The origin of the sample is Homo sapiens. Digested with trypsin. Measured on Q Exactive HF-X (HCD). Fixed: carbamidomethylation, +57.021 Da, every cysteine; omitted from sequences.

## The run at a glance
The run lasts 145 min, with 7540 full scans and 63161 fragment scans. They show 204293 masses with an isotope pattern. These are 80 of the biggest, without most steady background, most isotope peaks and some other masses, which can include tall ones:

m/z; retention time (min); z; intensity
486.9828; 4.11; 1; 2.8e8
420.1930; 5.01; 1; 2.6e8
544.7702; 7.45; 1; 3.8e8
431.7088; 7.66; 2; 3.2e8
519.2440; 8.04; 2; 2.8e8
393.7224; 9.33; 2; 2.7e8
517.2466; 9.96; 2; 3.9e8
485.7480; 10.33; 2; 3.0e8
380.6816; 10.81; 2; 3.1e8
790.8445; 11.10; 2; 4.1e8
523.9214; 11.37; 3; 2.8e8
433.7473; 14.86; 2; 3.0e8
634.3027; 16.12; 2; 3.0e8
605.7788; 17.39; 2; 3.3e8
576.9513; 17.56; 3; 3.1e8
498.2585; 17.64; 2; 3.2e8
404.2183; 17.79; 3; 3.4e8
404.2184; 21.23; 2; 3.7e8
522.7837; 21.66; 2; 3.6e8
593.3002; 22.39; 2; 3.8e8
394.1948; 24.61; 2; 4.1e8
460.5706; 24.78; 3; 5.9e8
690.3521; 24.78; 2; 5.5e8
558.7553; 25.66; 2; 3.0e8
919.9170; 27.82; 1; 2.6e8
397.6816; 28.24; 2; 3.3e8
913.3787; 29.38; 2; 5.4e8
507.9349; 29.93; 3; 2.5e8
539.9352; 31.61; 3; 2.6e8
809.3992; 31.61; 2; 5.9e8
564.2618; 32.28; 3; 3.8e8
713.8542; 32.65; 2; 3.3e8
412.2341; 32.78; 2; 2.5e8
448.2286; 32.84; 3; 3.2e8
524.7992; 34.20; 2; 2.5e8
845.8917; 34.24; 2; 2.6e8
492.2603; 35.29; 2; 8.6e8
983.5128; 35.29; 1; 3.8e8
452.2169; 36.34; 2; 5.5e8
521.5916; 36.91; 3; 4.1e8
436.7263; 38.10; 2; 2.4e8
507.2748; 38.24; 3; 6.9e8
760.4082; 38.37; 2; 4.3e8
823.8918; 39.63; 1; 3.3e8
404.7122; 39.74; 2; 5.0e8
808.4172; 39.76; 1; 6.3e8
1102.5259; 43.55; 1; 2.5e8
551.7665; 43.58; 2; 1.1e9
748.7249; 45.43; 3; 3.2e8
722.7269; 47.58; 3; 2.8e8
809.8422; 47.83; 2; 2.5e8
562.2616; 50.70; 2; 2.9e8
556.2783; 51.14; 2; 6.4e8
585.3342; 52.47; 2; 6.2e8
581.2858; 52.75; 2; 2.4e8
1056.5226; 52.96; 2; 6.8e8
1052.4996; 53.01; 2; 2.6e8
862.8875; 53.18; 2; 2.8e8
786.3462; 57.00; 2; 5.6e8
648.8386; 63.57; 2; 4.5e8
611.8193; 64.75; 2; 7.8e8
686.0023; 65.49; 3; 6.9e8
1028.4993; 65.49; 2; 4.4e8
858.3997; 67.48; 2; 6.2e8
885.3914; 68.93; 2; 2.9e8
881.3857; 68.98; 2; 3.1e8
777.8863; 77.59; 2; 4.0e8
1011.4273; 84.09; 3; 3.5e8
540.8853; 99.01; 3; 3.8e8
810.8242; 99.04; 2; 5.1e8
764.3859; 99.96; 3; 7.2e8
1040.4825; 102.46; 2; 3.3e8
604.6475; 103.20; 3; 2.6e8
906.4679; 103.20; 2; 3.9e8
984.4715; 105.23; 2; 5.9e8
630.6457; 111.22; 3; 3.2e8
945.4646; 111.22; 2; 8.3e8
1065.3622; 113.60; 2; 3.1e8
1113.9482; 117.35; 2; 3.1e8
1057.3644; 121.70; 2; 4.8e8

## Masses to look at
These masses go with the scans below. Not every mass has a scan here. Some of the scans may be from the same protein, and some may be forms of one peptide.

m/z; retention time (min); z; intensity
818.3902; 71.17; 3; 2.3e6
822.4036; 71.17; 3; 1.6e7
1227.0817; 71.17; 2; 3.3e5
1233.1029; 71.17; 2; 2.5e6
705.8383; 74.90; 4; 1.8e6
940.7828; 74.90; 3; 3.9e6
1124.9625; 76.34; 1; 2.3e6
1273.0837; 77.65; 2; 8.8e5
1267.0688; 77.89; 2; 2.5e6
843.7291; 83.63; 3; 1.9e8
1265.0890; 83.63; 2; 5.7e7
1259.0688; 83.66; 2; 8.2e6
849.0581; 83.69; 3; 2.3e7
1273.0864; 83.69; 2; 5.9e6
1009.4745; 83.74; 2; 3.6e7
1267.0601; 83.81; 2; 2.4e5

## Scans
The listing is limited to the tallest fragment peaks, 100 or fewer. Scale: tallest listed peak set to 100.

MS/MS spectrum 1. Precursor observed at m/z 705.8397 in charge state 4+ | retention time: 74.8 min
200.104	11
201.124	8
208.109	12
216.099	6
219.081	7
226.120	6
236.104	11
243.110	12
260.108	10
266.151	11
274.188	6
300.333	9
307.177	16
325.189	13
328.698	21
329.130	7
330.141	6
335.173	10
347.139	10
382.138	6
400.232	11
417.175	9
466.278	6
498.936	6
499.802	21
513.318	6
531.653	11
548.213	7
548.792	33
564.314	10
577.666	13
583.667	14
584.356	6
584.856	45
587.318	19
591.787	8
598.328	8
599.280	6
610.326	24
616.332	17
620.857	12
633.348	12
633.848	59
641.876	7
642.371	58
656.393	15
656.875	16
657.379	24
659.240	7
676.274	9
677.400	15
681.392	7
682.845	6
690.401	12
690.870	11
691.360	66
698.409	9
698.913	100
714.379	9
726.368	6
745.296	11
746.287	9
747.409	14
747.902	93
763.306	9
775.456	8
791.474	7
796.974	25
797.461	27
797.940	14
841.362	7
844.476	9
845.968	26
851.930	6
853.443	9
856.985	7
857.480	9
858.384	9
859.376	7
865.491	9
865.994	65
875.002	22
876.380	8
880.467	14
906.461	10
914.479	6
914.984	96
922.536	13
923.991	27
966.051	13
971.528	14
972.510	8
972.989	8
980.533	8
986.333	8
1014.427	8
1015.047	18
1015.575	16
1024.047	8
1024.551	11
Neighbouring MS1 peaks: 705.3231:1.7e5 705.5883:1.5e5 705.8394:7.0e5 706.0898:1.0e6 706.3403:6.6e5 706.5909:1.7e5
ID: AGMSSNQSISS[+79.9663]PVLDAVPR[+6.0201]T[+79.9663]PSR[+6.0201]ER[+6.0201], highly likely, 95%
Annotated peaks:
- 201.124: int SI
- 216.099: int QS
- 219.081: int MS
- 243.110: int NQ
- 260.108: b3
- 328.698: y5^2
- 329.130: b4-18
- 330.141: int SNQ
- 347.139: b4
- 417.175: int SSNQ
- 498.936: y12^3
- 499.802: y8-98^2
- 548.213: b6
- 548.792: y8^2
- 564.314: y14^3
- 584.856: y10-98^2
- 598.328: y9^2
- 633.848: y10^2
- 642.371: y11-98^2
- 656.393: y5
- 659.240: b7-17
- 676.274: b7
- 682.845: y11-17^2
- 691.360: y11^2
- 698.913: y12-98^2
- 745.296: b8-18
- 746.287: b8-17
- 747.902: y12^2
- 763.306: b8
- 796.974: y14-98^2
- 845.968: y14^2
- 858.384: b9-18
- 859.376: b9-17
- 876.380: b9
- 880.467: y15-98^2
- 923.991: y16-98^2
- 972.989: y16^2
- 980.533: y17-98^2
- 1024.047: y18-98^2
- 1024.551: y18-98^2 iso1

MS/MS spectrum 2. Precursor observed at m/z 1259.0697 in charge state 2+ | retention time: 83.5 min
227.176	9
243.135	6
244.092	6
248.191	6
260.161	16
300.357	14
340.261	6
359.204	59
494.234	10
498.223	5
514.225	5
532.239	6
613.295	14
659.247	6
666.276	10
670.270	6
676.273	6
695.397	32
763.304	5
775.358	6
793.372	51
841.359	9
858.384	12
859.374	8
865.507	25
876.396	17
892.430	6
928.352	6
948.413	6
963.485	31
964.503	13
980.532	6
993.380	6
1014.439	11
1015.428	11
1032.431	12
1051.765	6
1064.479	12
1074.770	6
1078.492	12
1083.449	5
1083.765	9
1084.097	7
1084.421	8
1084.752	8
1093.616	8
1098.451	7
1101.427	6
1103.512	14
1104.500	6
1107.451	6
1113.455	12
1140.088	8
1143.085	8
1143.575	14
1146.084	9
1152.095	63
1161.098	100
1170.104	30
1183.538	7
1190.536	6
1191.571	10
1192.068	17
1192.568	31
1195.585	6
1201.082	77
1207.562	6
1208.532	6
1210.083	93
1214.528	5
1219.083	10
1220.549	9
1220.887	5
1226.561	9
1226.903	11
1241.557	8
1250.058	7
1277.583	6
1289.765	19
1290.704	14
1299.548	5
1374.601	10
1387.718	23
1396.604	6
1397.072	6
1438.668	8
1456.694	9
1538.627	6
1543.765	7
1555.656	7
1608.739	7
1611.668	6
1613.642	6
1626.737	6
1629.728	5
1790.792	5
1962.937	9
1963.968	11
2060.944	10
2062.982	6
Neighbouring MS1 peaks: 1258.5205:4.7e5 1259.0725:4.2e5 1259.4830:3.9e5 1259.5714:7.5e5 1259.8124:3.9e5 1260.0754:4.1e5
Relative to scan 1, this peptide measures about 303.20 Da lighter. The peaks in common include scan 1's b7, b8 and b9.
ID: AGMSSNQSISS[+79.9663]PVLDAVPRT[+79.9663]PSR, more likely than not, 80%; AGMSSNQSIS[+79.9663]SPVLDAVPRT[+79.9663]PSR, less likely, 5%
Annotated peaks (top candidate):
- 359.204: y3
- 659.247: b7-17
- 676.273: b7
- 695.397: y6-98
- 763.304: b8
- 775.358: y6-18
- 793.372: y6
- 858.384: b9-18
- 859.374: b9-17
- 865.507: y8-98
- 876.396: b9
- 892.430: y7
- 963.485: y8
- 980.532: y9-98
- 1032.431: b11-98
- 1078.492: y9
- 1093.616: y10-98
- 1191.571: y10
- 1210.083: parent-98^2
- 1214.528: y22-18^2
- 1250.058: parent-18^2
- 1387.718: y12
- 1456.694: b15-98
- 1543.765: y14-98
- 2060.944: b20-98

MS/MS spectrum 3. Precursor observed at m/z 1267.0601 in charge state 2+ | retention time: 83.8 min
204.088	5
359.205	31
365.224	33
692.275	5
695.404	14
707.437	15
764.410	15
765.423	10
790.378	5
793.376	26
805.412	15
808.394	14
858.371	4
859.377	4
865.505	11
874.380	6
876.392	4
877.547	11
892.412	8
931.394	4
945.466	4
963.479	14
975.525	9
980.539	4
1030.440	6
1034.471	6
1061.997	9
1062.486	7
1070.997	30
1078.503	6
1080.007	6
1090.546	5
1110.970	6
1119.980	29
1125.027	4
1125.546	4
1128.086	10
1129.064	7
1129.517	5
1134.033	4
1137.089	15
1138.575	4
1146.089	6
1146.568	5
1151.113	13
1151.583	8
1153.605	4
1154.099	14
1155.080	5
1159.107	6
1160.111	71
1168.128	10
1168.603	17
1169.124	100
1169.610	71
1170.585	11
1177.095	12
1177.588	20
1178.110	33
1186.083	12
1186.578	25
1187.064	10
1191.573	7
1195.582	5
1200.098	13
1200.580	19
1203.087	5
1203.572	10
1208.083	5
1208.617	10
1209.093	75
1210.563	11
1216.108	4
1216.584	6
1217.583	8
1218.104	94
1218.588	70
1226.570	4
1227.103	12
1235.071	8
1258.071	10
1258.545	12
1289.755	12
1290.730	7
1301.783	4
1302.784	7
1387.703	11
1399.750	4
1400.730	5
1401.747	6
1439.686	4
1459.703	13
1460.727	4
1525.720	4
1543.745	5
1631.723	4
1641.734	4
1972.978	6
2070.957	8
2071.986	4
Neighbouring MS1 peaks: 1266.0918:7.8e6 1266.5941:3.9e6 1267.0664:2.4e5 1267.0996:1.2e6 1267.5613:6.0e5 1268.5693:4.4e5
ID: AGM[+15.9949]SSNQSISS[+79.9663]PVLDAVPRT[+79.9663]PSR, more likely than not, 65%; AGM[+15.9949]SSNQSIS[+79.9663]SPVLDAVPRT[+79.9663]PSR, less likely, 15%; AGM[+15.9949]SSNQS[+79.9663]ISSPVLDAVPRT[+79.9663]PSR, less likely, 5%
Annotated peaks (top candidate):
- 359.205: y3
- 692.275: b7
- 695.404: y6-98
- 793.376: y6
- 865.505: y8-98
- 874.380: b9-18
- 945.466: y8-18
- 963.479: y8
- 980.539: y9-98
- 1078.503: y9
- 1129.517: y20^2
- 1191.573: y10
- 1235.071: parent-64^2
- 1258.071: parent-18^2
- 1258.545: parent-17^2
- 1289.755: y12-98
- 1387.703: y12
- 1543.745: y14-98
- 1641.734: y14

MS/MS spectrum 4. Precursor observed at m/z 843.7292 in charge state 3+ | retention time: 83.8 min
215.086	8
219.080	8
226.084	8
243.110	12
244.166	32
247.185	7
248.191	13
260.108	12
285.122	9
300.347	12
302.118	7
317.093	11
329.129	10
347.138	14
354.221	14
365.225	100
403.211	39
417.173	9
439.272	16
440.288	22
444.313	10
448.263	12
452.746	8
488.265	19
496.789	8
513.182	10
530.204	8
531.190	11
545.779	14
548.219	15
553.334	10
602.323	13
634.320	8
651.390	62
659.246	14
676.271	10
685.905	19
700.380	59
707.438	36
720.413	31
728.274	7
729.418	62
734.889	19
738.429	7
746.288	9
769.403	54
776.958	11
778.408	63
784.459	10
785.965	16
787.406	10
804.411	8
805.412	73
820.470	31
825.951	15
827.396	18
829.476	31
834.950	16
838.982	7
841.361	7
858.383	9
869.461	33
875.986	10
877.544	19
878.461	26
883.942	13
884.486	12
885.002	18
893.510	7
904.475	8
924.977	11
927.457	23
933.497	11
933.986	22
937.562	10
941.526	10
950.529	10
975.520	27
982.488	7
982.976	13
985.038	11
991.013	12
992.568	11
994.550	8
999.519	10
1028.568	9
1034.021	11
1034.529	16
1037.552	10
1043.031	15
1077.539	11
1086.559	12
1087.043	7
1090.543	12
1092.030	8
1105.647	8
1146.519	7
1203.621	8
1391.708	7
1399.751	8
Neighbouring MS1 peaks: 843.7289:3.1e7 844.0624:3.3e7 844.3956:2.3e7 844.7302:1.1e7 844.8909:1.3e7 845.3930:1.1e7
Compared with scan 1, the neutral mass is about 291.16 Da lighter. The peaks in common include that scan's b3, b4, b6 and b7. Shifted by that mass, divided by the ion's charge: scan 1's y5 to 365.225 (y3 here), y8^2 to 403.211 (y6^2 here), y9^2 to 452.746 (y7^2 here), y10^2 to 488.265 (y8^2 here), y11^2 to 545.779 (y9^2 here).
ID: AGMSSNQSISS[+79.9663]PVLDAVPR[+6.0201]T[+79.9663]PSR[+6.0201], highly likely, 95%
Annotated peaks:
- 219.080: int MS
- 243.110: int NQ
- 260.108: b3
- 329.129: b4-18
- 347.138: b4
- 354.221: y6-98^2
- 365.225: y3
- 403.211: y6^2
- 417.173: int SSNQ
- 439.272: y8-98^2
- 448.263: y4-98
- 452.746: y7^2
- 488.265: y8^2
- 496.789: y9-98^2
- 530.204: b6-18
- 531.190: b6-17
- 545.779: y9^2
- 548.219: b6
- 553.334: y10-98^2
- 602.323: y10^2
- 651.390: y12-98^2
- 659.246: b7-17
- 676.271: b7
- 700.380: y12^2
- 707.438: y6-98
- 734.889: y13-98^2
- 746.288: b8-17
- 778.408: y14-98^2
- 787.406: y6-18
- 805.412: y6
- 827.396: y14^2
- 834.950: y15-98^2
- 858.383: b9-18
- 877.544: y8-98
- 878.461: y16-98^2
- 883.942: y15^2
- 904.475: y7
- 927.457: y16^2
- 975.520: y8
- 982.488: y17-18^2
- 982.976: y17-17^2
- 992.568: y9-98
- 999.519: y18-98^2
- 1043.031: y19-98^2
- 1086.559: y20-98^2
- 1090.543: y9
- 1092.030: y19^2
- 1105.647: y10-98
- 1203.621: y10
- 1399.751: y12

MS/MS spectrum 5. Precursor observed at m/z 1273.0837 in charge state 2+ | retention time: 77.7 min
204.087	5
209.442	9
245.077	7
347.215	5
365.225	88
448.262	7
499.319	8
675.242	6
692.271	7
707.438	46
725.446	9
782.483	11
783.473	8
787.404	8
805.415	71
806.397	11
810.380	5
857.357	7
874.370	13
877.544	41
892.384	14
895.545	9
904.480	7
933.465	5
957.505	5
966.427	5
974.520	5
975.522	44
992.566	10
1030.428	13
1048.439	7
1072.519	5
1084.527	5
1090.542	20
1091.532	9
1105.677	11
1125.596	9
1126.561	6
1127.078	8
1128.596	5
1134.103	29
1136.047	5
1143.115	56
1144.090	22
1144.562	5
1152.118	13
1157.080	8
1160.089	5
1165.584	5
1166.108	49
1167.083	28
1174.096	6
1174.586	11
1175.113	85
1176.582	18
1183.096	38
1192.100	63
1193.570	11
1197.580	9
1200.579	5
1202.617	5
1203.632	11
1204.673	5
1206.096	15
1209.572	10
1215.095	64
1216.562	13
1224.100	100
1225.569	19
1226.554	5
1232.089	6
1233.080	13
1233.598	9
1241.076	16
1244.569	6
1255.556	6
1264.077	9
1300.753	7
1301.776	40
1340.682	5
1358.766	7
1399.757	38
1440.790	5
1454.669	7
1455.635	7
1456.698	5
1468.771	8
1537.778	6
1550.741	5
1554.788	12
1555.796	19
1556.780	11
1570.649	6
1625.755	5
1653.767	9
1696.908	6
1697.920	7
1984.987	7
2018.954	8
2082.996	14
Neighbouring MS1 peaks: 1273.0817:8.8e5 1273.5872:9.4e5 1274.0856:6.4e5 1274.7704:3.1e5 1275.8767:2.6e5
Relative to scan 4, the neutral mass is about 15.99 Da heavier. Recurring here: that scan's y3, y6, y7, y8, y9, y10 and y12. Shifted by that mass: that scan's b7 to 692.271.
ID: AGM[+15.9949]SSNQSISS[+79.9663]PVLDAVPR[+6.0201]T[+79.9663]PSR[+6.0201], almost certain, 98%
Annotated peaks:
- 347.215: y3-18
- 365.225: y3
- 448.262: y4-98
- 675.242: b7-17
- 692.271: b7
- 707.438: y6-98
- 787.404: y6-18
- 805.415: y6
- 874.370: b9-18
- 877.544: y8-98
- 892.384: b9
- 904.480: y7
- 957.505: y8-18
- 975.522: y8
- 992.566: y9-98
- 1048.439: b11-98
- 1090.542: y9
- 1203.632: y10
- 1224.100: parent-98^2
- 1244.569: b13-98
- 1264.077: parent-18^2
- 1301.776: y12-98
- 1399.757: y12
- 1455.635: b14
- 1468.771: y13-98
- 1555.796: y14-98
- 1570.649: b15
- 1653.767: y14
- 2082.996: b20-98

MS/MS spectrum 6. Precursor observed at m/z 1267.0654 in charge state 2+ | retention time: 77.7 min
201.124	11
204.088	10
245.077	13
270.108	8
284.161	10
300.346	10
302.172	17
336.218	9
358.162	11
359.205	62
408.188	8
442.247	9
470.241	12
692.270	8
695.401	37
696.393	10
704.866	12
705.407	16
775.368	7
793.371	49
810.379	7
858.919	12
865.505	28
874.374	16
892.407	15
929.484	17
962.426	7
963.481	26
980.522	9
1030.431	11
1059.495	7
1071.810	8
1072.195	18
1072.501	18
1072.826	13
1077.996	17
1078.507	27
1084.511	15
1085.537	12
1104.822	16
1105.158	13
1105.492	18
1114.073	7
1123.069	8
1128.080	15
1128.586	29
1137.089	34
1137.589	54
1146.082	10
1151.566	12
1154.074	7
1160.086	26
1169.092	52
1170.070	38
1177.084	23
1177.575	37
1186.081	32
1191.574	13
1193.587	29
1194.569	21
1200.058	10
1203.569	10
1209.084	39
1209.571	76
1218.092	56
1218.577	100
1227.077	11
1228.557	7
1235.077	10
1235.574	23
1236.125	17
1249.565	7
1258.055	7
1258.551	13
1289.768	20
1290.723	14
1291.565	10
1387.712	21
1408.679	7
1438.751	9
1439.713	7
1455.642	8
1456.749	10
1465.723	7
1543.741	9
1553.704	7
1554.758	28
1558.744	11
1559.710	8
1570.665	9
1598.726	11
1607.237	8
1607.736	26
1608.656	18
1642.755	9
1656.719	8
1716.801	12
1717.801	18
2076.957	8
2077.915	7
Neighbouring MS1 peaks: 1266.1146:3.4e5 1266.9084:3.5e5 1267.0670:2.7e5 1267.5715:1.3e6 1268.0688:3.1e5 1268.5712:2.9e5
Relative to scan 5, this peptide measures about 12.04 Da lighter. The peaks in common include that scan's b7 and b15. Shifted by that mass: that scan's y6 to 793.371, y8 to 963.481, y9 to 1078.507, y12 to 1387.712.
ID: AGM[+15.9949]SSNQSISS[+79.9663]PVLDAVPRT[+79.9663]PSR, more likely than not, 65%; AGM[+15.9949]SSNQSIS[+79.9663]SPVLDAVPRT[+79.9663]PSR, less likely, 15%; AGM[+15.9949]SSNQS[+79.9663]ISSPVLDAVPRT[+79.9663]PSR, less likely, 5%
Annotated peaks (top candidate):
- 359.205: y3
- 442.247: y4-98
- 692.270: b7
- 695.401: y6-98
- 775.368: y6-18
- 793.371: y6
- 865.505: y8-98
- 874.374: b9-18
- 963.481: y8
- 980.522: y9-98
- 1078.507: y9
- 1258.055: parent-18^2
- 1258.551: parent-17^2
- 1387.712: y12
- 1456.749: y13-98
- 1570.665: b15
- 2076.957: b20-98

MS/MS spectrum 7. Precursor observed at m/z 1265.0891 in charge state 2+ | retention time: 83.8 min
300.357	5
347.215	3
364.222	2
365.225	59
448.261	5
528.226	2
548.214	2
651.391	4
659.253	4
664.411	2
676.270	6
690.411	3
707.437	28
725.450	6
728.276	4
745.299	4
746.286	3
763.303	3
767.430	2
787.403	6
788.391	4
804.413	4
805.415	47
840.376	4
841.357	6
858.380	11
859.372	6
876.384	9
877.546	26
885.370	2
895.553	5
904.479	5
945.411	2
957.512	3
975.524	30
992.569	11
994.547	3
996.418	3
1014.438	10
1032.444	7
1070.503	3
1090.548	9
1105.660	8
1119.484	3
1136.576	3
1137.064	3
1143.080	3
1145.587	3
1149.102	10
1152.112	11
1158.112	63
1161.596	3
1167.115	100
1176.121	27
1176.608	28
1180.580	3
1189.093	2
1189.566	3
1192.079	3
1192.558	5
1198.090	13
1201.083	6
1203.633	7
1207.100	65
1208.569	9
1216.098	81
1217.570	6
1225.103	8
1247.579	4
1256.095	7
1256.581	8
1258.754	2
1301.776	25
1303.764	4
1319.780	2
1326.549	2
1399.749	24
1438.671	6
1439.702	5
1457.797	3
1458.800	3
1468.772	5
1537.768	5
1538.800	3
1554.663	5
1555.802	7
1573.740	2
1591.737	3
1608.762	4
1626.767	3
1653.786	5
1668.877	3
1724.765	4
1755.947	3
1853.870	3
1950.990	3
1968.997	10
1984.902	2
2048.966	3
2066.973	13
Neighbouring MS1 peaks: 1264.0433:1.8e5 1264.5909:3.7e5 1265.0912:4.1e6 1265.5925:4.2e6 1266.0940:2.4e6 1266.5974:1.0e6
Same neutral mass as scan 4, at another charge and at about the same time. The peaks in common include that scan's b7, y3, y6, y7, y8, y9, y10 and y12.
ID: AGMSSNQSISS[+79.9663]PVLDAVPR[+6.0201]T[+79.9663]PSR[+6.0201], almost certain, 98%
Annotated peaks:
- 347.215: y3-18
- 365.225: y3
- 448.261: y4-98
- 528.226: y4-18
- 548.214: b6
- 651.391: y12-98^2
- 659.253: b7-17
- 676.270: b7
- 707.437: y6-98
- 745.299: b8-18
- 746.286: b8-17
- 763.303: b8
- 787.403: y6-18
- 788.391: y6-17
- 805.415: y6
- 858.380: b9-18
- 859.372: b9-17
- 876.384: b9
- 877.546: y8-98
- 904.479: y7
- 945.411: b10-18
- 957.512: y8-18
- 975.524: y8
- 992.569: y9-98
- 1032.444: b11-98
- 1090.548: y9
- 1105.660: y10-98
- 1180.580: y22-98^2
- 1192.558: y21-17^2
- 1203.633: y10
- 1216.098: parent-98^2
- 1256.095: parent-18^2
- 1256.581: parent-17^2
- 1301.776: y12-98
- 1326.549: b13
- 1399.749: y12
- 1468.772: y13-98
- 1554.663: b15
- 1555.802: y14-98
- 1626.767: b17-98
- 1653.786: y14
- 1668.877: y15-98
- 1724.765: b17
- 1755.947: y16-98
- 1853.870: y16
- 2066.973: b20-98

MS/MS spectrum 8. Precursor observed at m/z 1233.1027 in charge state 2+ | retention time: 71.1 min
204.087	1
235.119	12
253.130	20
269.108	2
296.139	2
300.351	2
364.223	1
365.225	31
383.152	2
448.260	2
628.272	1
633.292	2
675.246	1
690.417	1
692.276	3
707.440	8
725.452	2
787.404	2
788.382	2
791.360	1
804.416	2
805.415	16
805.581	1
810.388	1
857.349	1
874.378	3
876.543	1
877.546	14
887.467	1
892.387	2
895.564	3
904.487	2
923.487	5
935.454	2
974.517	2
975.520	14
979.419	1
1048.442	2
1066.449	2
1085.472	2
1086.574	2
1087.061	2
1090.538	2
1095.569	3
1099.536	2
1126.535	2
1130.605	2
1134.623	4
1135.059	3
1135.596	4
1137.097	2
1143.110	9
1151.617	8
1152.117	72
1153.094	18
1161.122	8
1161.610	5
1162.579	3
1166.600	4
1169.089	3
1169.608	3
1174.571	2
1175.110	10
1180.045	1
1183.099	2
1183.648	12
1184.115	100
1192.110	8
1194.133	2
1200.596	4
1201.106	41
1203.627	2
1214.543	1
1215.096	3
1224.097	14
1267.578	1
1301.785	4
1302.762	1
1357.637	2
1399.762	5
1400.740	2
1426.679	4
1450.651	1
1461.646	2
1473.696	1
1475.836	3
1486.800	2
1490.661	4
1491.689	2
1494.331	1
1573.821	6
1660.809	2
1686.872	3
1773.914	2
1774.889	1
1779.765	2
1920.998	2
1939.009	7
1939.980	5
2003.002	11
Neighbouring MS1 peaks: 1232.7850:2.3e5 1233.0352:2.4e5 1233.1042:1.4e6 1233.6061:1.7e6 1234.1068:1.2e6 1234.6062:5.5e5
Compared with scan 5, this peptide measures about 79.96 Da lighter. Shared peaks include that scan's b9, y3, y6, y7, y8, y9, y10 and y12. Shifted by that mass: scan 5's b15 to 1490.661, y14 to 1573.821.
ID: AGM[+15.9949]SSNQSISSPVLDAVPR[+6.0201]T[+79.9663]PSR[+6.0201], almost certain, 99%
Annotated peaks:
- 365.225: y3
- 448.260: y4-98
- 628.272: b7-64
- 675.246: b7-17
- 692.276: b7
- 707.440: y6-98
- 787.404: y14^2
- 788.382: y6-17
- 805.415: y6
- 874.378: b9-18
- 877.546: y8-98
- 887.467: y16^2
- 892.387: b9
- 904.487: y7
- 975.520: y8
- 979.419: b10
- 1048.442: b11-18
- 1066.449: b11
- 1090.538: y9
- 1095.569: y20^2
- 1099.536: b21^2
- 1169.089: y21^2
- 1184.115: parent-98^2
- 1201.106: parent-64^2
- 1203.627: y10
- 1224.097: parent-18^2
- 1301.785: y12-98
- 1357.637: b14-18
- 1399.762: y12
- 1426.679: b15-64
- 1475.836: y14-98
- 1486.800: y13
- 1490.661: b15
- 1573.821: y14
- 1660.809: b17
- 1686.872: y15
- 1773.914: y16
- 2003.002: b20-98

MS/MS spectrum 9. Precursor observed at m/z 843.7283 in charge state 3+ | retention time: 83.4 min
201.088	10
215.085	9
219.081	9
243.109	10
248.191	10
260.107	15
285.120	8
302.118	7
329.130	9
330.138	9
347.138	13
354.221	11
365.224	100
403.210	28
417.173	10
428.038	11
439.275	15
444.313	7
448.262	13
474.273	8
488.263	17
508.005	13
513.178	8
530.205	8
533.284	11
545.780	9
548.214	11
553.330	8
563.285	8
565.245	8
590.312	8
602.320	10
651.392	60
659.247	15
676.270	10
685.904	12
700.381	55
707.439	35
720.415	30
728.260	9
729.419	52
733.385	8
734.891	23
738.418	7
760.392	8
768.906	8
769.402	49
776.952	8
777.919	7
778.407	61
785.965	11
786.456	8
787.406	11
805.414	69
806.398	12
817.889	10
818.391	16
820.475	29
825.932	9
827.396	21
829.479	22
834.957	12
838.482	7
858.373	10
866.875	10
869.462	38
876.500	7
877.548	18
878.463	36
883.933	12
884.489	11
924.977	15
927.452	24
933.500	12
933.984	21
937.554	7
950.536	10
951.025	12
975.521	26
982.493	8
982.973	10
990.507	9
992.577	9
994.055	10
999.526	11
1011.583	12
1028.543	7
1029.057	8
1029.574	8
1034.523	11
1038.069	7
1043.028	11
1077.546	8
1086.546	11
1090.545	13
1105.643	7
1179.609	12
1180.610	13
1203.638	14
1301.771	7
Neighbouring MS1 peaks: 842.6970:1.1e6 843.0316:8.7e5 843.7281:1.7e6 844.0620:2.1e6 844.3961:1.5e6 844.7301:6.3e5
Same neutral mass as scan 7, in a different charge state and at about the same time. The peaks in common include that scan's b6, b7, y3, y6, y8, y9 and y10.
ID: AGMSSNQSISS[+79.9663]PVLDAVPR[+6.0201]T[+79.9663]PSR[+6.0201], highly likely, 95%
Annotated peaks:
- 219.081: int MS
- 243.109: int NQ
- 260.107: b3
- 329.130: b4-18
- 347.138: b4
- 354.221: y6-98^2
- 365.224: y3
- 403.210: y6^2
- 417.173: int SSNQ
- 439.275: y8-98^2
- 448.262: y4-98
- 488.263: y8^2
- 530.205: b6-18
- 545.780: y9^2
- 548.214: b6
- 553.330: y10-98^2
- 602.320: y10^2
- 651.392: y12-98^2
- 659.247: b7-17
- 676.270: b7
- 700.381: y12^2
- 707.439: y6-98
- 734.891: y13-98^2
- 778.407: y14-98^2
- 787.406: y6-18
- 805.414: y6
- 818.391: y14-18^2
- 827.396: y14^2
- 834.957: y15-98^2
- 858.373: b9-18
- 877.548: y8-98
- 878.463: y16-98^2
- 883.933: y15^2
- 927.452: y16^2
- 975.521: y8
- 982.973: y17-17^2
- 992.577: y9-98
- 999.526: y18-98^2
- 1043.028: y19-98^2
- 1086.546: y20-98^2
- 1090.545: y9
- 1105.643: y10-98
- 1203.638: y10
- 1301.771: y12-98

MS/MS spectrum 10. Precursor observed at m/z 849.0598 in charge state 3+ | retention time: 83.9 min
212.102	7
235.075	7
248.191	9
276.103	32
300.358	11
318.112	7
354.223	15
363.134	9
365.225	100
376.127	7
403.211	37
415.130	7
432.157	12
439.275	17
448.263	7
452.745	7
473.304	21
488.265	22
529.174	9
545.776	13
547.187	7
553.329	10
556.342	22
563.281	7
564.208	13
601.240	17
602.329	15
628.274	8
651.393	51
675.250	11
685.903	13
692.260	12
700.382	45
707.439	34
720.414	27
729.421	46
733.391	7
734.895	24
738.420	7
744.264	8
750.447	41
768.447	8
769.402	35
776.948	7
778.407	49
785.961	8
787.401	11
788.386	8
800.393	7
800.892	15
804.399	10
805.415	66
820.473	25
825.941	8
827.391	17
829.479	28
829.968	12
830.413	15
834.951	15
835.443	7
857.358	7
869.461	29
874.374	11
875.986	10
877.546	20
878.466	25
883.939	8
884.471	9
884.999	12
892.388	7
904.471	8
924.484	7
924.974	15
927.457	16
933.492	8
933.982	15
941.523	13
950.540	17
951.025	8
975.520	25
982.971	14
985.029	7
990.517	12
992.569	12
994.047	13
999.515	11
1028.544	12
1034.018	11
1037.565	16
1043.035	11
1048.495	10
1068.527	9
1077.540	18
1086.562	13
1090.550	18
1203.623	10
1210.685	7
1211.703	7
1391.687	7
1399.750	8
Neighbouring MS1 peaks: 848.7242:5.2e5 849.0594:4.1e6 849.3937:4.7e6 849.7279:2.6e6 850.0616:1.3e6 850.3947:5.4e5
The same neutral mass as scan 5, at another charge, but 6 min later. Recurring here: scan 5's b9, y3, y6, y7, y8, y9, y10 and y12.
ID: AGM[+15.9949]SSNQSISS[+79.9663]PVLDAVPR[+6.0201]T[+79.9663]PSR[+6.0201], highly likely, 95%
Annotated peaks:
- 212.102: b3-64
- 235.075: int M[+15.9949]S
- 276.103: b3
- 354.223: y6-98^2
- 363.134: b4
- 365.225: y3
- 403.211: y6^2
- 432.157: b5-18
- 439.275: y8-98^2
- 448.263: y4-98
- 452.745: y7^2
- 488.265: y8^2
- 545.776: y9^2
- 547.187: b6-17
- 553.329: y10-98^2
- 564.208: b6
- 602.329: y10^2
- 628.274: b7-64
- 651.393: y12-98^2
- 675.250: b7-17
- 692.260: b7
- 700.382: y12^2
- 707.439: y6-98
- 734.895: y13-98^2
- 778.407: y14-98^2
- 787.401: y6-18
- 788.386: y6-17
- 805.415: y6
- 827.391: y14^2
- 834.951: y15-98^2
- 874.374: b9-18
- 877.546: y8-98
- 878.466: y16-98^2
- 883.939: y15^2
- 892.388: b9
- 904.471: y7
- 927.457: y16^2
- 975.520: y8
- 982.971: y17-17^2
- 992.569: y9-98
- 999.515: y18-98^2
- 1043.035: y19-98^2
- 1048.495: y18^2
- 1086.562: y20-98^2
- 1090.550: y9
- 1203.623: y10
- 1399.750: y12

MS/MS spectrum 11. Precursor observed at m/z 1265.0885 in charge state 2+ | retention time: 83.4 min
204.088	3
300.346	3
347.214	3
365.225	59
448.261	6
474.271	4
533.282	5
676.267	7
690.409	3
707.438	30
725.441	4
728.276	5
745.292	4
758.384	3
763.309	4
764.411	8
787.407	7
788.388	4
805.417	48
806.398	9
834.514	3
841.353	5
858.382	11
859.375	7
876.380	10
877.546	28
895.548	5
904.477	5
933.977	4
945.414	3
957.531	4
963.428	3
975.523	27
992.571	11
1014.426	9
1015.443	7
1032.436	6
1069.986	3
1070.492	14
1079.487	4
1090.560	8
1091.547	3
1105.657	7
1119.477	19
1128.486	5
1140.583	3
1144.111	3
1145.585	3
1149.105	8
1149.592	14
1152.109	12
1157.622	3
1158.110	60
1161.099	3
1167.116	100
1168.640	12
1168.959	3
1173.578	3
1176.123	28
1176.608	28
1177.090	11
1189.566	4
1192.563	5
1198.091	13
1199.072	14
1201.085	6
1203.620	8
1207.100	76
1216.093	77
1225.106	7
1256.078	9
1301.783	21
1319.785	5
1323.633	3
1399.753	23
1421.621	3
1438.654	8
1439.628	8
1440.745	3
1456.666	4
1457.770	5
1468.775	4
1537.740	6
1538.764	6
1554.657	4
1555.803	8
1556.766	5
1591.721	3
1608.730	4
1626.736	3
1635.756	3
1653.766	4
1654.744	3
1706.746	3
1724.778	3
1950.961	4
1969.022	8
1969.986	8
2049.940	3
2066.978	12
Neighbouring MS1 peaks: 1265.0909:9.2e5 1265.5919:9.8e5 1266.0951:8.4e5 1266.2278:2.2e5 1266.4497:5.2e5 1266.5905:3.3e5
Same neutral mass as scan 9, at another charge and at about the same time. The peaks in common include scan 9's b7, y3, y6, y8, y9 and y10.
ID: AGMSSNQSISS[+79.9663]PVLDAVPR[+6.0201]T[+79.9663]PSR[+6.0201], almost certain, 98%
Annotated peaks:
- 347.214: y3-18
- 365.225: y3
- 448.261: y4-98
- 676.267: b7
- 707.438: y6-98
- 745.292: b8-18
- 763.309: b8
- 787.407: y6-18
- 788.388: y6-17
- 805.417: y6
- 858.382: b9-18
- 859.375: b9-17
- 876.380: b9
- 877.546: y8-98
- 904.477: y7
- 945.414: b10-18
- 963.428: b10
- 975.523: y8
- 992.571: y9-98
- 1032.436: b11-98
- 1090.560: y9
- 1105.657: y10-98
- 1192.563: y21-17^2
- 1203.620: y10
- 1216.093: parent-98^2
- 1256.078: parent-18^2
- 1301.783: y12-98
- 1399.753: y12
- 1421.621: b14-18
- 1439.628: b14
- 1456.666: b15-98
- 1468.775: y13-98
- 1554.657: b15
- 1555.803: y14-98
- 1635.756: y14-18
- 1653.766: y14
- 1706.746: b17-18
- 1724.778: b17
- 2066.978: b20-98

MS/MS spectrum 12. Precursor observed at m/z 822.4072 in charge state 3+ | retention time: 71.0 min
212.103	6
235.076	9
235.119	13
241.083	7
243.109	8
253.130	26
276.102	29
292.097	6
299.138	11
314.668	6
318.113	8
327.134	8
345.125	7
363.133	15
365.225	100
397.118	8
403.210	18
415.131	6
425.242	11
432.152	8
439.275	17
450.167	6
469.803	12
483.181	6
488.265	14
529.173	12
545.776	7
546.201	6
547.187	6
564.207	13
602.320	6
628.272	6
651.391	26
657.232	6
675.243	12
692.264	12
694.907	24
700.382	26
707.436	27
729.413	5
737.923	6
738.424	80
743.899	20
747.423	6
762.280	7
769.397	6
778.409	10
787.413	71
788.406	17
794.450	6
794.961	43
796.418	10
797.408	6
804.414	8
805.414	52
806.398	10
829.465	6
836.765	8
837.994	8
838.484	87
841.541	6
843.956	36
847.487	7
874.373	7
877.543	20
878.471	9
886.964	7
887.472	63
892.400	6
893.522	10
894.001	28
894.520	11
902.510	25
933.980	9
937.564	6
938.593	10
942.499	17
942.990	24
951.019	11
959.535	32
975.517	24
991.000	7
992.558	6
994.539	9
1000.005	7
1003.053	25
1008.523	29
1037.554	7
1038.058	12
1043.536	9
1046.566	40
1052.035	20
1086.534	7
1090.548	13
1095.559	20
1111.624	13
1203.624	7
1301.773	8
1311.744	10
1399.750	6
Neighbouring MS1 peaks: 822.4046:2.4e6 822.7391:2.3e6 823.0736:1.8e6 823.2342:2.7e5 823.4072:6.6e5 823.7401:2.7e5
Same neutral mass as scan 8, in a different charge state and at about the same time. The peaks in common include scan 8's y6, y8, y9, y10, y12, y14^2, y16^2 and y20^2.
ID: AGM[+15.9949]SSNQSISSPVLDAVPR[+6.0201]T[+79.9663]PSR[+6.0201], highly likely, 95%
Annotated peaks:
- 212.103: b3-64
- 235.076: int M[+15.9949]S
- 243.109: int NQ
- 276.102: b3
- 292.097: int GM[+15.9949]S
- 299.138: b4-64
- 345.125: b4-18
- 363.133: b4
- 365.225: y3
- 403.210: y6^2
- 425.242: int PVLD
- 432.152: b5-18
- 439.275: y8-98^2
- 450.167: b5
- 488.265: y8^2
- 545.776: y9^2
- 546.201: b6-18
- 547.187: b6-17
- 564.207: b6
- 602.320: y10^2
- 628.272: b7-64
- 651.391: y12-98^2
- 675.243: b7-17
- 692.264: b7
- 694.907: y13-98^2
- 700.382: y12^2
- 707.436: y6-98
- 738.424: y14-98^2
- 743.899: y13^2
- 762.280: b8-17
- 778.409: y14-18^2
- 787.413: y14^2
- 794.961: y15-98^2
- 805.414: y6
- 838.484: y16-98^2
- 843.956: y15^2
- 874.373: b9-18
- 877.543: y8-98
- 878.471: y16-18^2
- 887.472: y16^2
- 902.510: y17-98^2
- 942.499: y17-18^2
- 942.990: y17-17^2
- 959.535: y18-98^2
- 975.517: y8
- 992.558: y9-98
- 1000.005: y18-17^2
- 1003.053: y19-98^2
- 1008.523: y18^2
- 1043.536: y19-17^2
- 1046.566: y20-98^2
- 1052.035: y19^2
- 1086.534: y20-18^2
- 1090.548: y9
- 1095.559: y20^2
- 1203.624: y10
- 1301.773: y12-98
- 1399.750: y12

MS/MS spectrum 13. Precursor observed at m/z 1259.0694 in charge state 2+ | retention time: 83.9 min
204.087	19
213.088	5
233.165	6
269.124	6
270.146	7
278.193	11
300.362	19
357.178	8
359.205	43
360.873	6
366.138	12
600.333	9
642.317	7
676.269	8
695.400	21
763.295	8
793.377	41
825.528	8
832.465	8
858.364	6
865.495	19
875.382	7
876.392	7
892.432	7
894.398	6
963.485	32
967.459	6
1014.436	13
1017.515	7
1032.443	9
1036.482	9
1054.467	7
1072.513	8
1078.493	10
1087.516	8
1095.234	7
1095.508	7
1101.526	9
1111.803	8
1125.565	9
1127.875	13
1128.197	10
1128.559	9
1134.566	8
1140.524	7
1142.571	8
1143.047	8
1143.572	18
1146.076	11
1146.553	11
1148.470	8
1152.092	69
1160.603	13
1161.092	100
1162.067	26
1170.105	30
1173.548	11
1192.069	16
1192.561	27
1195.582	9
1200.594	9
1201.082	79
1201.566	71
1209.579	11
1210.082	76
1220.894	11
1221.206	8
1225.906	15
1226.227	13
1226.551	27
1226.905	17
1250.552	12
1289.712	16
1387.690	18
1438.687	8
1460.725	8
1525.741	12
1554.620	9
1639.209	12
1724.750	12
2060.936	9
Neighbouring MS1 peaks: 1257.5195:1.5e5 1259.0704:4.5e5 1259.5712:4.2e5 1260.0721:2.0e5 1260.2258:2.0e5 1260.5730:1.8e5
Against scan 11, the neutral mass is about 12.04 Da lighter. Recurring here: scan 11's b7, b8, b9 and b17. Moved by the same mass: scan 11's y6 to 793.377, y7 to 892.432, y8 to 963.485, y12 to 1387.690.
ID: AGMSSNQSISS[+79.9663]PVLDAVPRT[+79.9663]PSR, more likely than not, 80%; AGMSSNQSIS[+79.9663]SPVLDAVPRT[+79.9663]PSR, less likely, 10%
Annotated peaks (top candidate):
- 359.205: y3
- 676.269: b7
- 695.400: y6-98
- 763.295: b8
- 793.377: y6
- 858.364: b9-18
- 865.495: y8-98
- 876.392: b9
- 892.432: y7
- 963.485: y8
- 1032.443: b11-98
- 1078.493: y9
- 1210.082: parent-98^2
- 1250.552: parent-17^2
- 1289.712: y12-98
- 1387.690: y12
- 1554.620: b15
- 1724.750: b17
- 2060.936: b20-98

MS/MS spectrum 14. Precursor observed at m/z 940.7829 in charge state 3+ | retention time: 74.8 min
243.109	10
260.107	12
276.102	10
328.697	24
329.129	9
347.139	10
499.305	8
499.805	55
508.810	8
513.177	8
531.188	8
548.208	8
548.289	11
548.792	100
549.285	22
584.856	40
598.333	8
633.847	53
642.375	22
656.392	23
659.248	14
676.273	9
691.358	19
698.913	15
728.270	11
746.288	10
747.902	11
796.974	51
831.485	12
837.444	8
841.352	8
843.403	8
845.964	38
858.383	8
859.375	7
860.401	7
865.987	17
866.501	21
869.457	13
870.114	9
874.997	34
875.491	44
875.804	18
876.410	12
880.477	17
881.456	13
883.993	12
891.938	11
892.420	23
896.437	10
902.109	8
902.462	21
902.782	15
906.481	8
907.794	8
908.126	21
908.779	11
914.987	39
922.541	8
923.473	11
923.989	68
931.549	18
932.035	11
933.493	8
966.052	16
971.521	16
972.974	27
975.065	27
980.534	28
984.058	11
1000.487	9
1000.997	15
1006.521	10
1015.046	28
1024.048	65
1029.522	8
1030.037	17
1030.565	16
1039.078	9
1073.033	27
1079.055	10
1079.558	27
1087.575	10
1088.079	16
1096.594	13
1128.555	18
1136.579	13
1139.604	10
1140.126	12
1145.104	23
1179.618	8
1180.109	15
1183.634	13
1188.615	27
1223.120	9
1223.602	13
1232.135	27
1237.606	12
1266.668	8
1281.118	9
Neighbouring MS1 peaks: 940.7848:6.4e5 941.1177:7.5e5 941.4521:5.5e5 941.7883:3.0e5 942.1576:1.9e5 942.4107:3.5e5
The same neutral mass as scan 1, in a different charge state and at about the same time. The peaks in common include scan 1's y5^2, y8^2, y9^2, y10^2, y11^2, y12^2, y14^2 and y16^2.
ID: AGMSSNQSISS[+79.9663]PVLDAVPR[+6.0201]T[+79.9663]PSR[+6.0201]ER[+6.0201], almost certain, 98%
Annotated peaks:
- 243.109: int NQ
- 260.107: b3
- 276.102: int GMS
- 328.697: y5^2
- 329.129: b4-18
- 347.139: b4
- 499.805: y8-98^2
- 531.188: b6-17
- 548.208: b6
- 548.792: y8^2
- 584.856: y10-98^2
- 598.333: y9^2
- 633.847: y10^2
- 642.375: y11-98^2
- 656.392: y5
- 659.248: b7-17
- 676.273: b7
- 691.358: y11^2
- 698.913: y12-98^2
- 746.288: b8-17
- 747.902: y12^2
- 796.974: y14-98^2
- 837.444: y14-17^2
- 845.964: y14^2
- 858.383: b9-18
- 880.477: y15-98^2
- 908.126: parent-98^3
- 923.989: y16-98^2
- 972.974: y16^2
- 980.534: y17-98^2
- 1024.048: y18-98^2
- 1029.522: y17^2
- 1073.033: y18^2
- 1079.558: y8-17
- 1088.079: y19-98^2
- 1128.555: y19-17^2
- 1145.104: y20-98^2
- 1188.615: y21-98^2
- 1232.135: y22-98^2
- 1237.606: y21^2
- 1281.118: y22^2

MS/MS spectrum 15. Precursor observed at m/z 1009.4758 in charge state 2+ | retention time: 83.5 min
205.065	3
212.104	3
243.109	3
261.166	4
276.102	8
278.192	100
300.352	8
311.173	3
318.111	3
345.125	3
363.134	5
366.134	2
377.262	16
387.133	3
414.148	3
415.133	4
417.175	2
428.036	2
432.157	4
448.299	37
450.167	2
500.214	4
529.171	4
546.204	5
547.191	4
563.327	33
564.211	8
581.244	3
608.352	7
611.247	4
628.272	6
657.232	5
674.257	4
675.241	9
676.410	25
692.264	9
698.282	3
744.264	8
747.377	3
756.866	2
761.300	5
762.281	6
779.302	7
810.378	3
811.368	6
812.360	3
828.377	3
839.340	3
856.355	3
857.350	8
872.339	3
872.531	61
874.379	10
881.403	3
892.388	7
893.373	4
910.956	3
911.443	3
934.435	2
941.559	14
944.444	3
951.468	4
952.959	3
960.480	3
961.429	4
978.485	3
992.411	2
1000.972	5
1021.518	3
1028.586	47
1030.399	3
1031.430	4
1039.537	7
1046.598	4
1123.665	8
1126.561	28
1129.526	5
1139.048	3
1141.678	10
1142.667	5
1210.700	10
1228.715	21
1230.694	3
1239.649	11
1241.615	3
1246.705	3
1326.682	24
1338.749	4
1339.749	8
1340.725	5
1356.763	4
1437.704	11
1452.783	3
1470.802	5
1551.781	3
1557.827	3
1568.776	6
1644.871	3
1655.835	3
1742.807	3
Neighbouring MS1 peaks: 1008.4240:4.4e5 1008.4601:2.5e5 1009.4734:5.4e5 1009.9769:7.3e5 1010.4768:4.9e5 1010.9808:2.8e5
Relative to scan 8, the neutral mass is about 447.25 Da lighter. Shared peaks include scan 8's b7 and b9. Shifted by that mass: that scan's y13 to 1039.537 (y9 here), y14 to 1126.561 (y10 here), y16 to 1326.682 (y12 here).
ID: AGM[+15.9949]SSNQSISS[+79.9663]PVLDAVPR[+6.0201], almost certain, 99%
Annotated peaks:
- 205.065: int GM[+15.9949]
- 212.104: b3-64
- 243.109: int NQ
- 261.166: y2-17
- 276.102: b3
- 278.192: y2
- 345.125: b4-18
- 363.134: b4
- 377.262: y3
- 417.175: int SSNQ
- 432.157: b5-18
- 448.299: y4
- 450.167: b5
- 500.214: b6-64
- 546.204: b6-18
- 563.327: y5
- 564.211: b6
- 628.272: b7-64
- 674.257: b7-18
- 675.241: b7-17
- 676.410: y6
- 692.264: b7
- 762.281: b8-17
- 779.302: b8
- 872.531: y8
- 874.379: b9-18
- 892.388: b9
- 941.559: y9-98
- 960.480: parent-98^2
- 1000.972: parent-17^2
- 1021.518: y9-18
- 1028.586: y10-98
- 1039.537: y9
- 1126.561: y10
- 1141.678: y11-98
- 1228.715: y12-98
- 1239.649: y11
- 1326.682: y12
- 1356.763: y13-98
- 1437.704: y13-17
- 1470.802: y14-98
- 1557.827: y15-98
- 1568.776: y14
- 1644.871: y16-98

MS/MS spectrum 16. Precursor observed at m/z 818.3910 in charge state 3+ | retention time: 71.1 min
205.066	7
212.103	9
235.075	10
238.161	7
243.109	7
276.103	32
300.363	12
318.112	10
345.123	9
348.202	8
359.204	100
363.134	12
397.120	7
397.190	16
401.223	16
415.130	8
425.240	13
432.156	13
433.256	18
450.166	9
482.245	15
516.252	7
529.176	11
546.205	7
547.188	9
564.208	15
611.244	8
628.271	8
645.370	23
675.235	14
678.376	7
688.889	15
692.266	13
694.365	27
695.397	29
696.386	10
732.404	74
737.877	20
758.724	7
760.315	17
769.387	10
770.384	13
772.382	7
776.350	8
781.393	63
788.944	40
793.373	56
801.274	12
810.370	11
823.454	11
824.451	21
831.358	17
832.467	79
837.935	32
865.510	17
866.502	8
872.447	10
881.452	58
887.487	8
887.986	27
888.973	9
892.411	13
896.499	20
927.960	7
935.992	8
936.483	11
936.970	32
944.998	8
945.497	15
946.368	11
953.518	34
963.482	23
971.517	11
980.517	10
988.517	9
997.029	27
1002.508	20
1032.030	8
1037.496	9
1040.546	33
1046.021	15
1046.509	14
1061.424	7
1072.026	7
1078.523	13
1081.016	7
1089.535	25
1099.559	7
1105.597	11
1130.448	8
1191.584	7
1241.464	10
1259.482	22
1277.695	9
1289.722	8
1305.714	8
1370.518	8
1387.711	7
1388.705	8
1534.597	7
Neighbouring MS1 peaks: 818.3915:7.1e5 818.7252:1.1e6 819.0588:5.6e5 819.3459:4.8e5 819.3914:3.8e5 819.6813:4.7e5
Relative to scan 8, the neutral mass is about 12.04 Da lighter. The peaks in common include that scan's b7. Shifted by that mass, divided by the ion's charge: scan 8's y6 to 793.373, y8 to 963.482, y10 to 1191.584, y12 to 1387.711, y14^2 to 781.393.
ID: AGM[+15.9949]SSNQSISSPVLDAVPRT[+79.9663]PSR, highly likely, 95%
Annotated peaks:
- 205.066: int GM[+15.9949]
- 212.103: b3-64
- 235.075: int M[+15.9949]S
- 243.109: int NQ
- 276.103: b3
- 345.123: b4-18
- 348.202: y6-98^2
- 359.204: y3
- 363.134: b4
- 397.190: y6^2
- 425.240: int PVLD
- 432.156: b5-18
- 433.256: y8-98^2
- 450.166: b5
- 482.245: y8^2
- 546.205: b6-18
- 547.188: b6-17
- 564.208: b6
- 628.271: b7-64
- 645.370: y12-98^2
- 675.235: b7-17
- 688.889: y13-98^2
- 692.266: b7
- 694.365: y12^2
- 695.397: y6-98
- 732.404: y14-98^2
- 737.877: y13^2
- 772.382: y14-18^2
- 776.350: y6-17
- 781.393: y14^2
- 788.944: y15-98^2
- 793.373: y6
- 832.467: y16-98^2
- 837.935: y15^2
- 865.510: y8-98
- 872.447: y16-18^2
- 881.452: y16^2
- 896.499: y17-98^2
- 936.483: y17-18^2
- 936.970: y17-17^2
- 953.518: y18-98^2
- 963.482: y8
- 997.029: y19-98^2
- 1002.508: y18^2
- 1037.496: y19-17^2
- 1040.546: y20-98^2
- 1046.021: y19^2
- 1081.016: y20-17^2
- 1089.535: y20^2
- 1191.584: y10
- 1289.722: y12-98
- 1387.711: y12
- 1388.705: y12 iso1

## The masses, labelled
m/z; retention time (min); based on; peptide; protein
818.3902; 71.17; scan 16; AGM[+15.9949]SSNQSISSPVLDAVPRT[+79.9663]PSR; SRRM2
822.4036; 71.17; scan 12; AGM[+15.9949]SSNQSISSPVLDAVPR[+6.0201]T[+79.9663]PSR[+6.0201]; SRRM2
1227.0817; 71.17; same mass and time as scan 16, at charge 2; AGM[+15.9949]SSNQSISSPVLDAVPRT[+79.9663]PSR; SRRM2
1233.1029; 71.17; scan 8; AGM[+15.9949]SSNQSISSPVLDAVPR[+6.0201]T[+79.9663]PSR[+6.0201]; SRRM2
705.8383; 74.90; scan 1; AGMSSNQSISS[+79.9663]PVLDAVPR[+6.0201]T[+79.9663]PSR[+6.0201]ER[+6.0201]; SRRM2
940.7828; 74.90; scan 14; AGMSSNQSISS[+79.9663]PVLDAVPR[+6.0201]T[+79.9663]PSR[+6.0201]ER[+6.0201]; SRRM2
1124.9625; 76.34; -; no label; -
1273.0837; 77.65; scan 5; AGM[+15.9949]SSNQSISS[+79.9663]PVLDAVPR[+6.0201]T[+79.9663]PSR[+6.0201]; SRRM2
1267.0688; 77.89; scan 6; AGM[+15.9949]SSNQSISS[+79.9663]PVLDAVPRT[+79.9663]PSR (site uncertain); SRRM2
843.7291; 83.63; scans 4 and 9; AGMSSNQSISS[+79.9663]PVLDAVPR[+6.0201]T[+79.9663]PSR[+6.0201]; SRRM2
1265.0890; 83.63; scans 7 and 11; AGMSSNQSISS[+79.9663]PVLDAVPR[+6.0201]T[+79.9663]PSR[+6.0201]; SRRM2
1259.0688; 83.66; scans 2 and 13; AGMSSNQSISS[+79.9663]PVLDAVPRT[+79.9663]PSR (site uncertain); SRRM2
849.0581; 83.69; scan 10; AGM[+15.9949]SSNQSISS[+79.9663]PVLDAVPR[+6.0201]T[+79.9663]PSR[+6.0201]; SRRM2
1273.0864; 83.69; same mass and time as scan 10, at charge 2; AGM[+15.9949]SSNQSISS[+79.9663]PVLDAVPR[+6.0201]T[+79.9663]PSR[+6.0201]; SRRM2
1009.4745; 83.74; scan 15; AGM[+15.9949]SSNQSISS[+79.9663]PVLDAVPR[+6.0201]; SRRM2
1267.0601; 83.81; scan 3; AGM[+15.9949]SSNQSISS[+79.9663]PVLDAVPRT[+79.9663]PSR (site uncertain); SRRM2

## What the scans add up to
- Scans 1, 2, 3, 4, 5, 6, 7, 8, 9, 10, 11, 12, 13, 14, 15 and 16: 3 peptides of Serine/arginine repetitive matrix protein 2 (SRRM2, Q9UQ35). These scans cover residues 1394-1418 of its 2752 residues.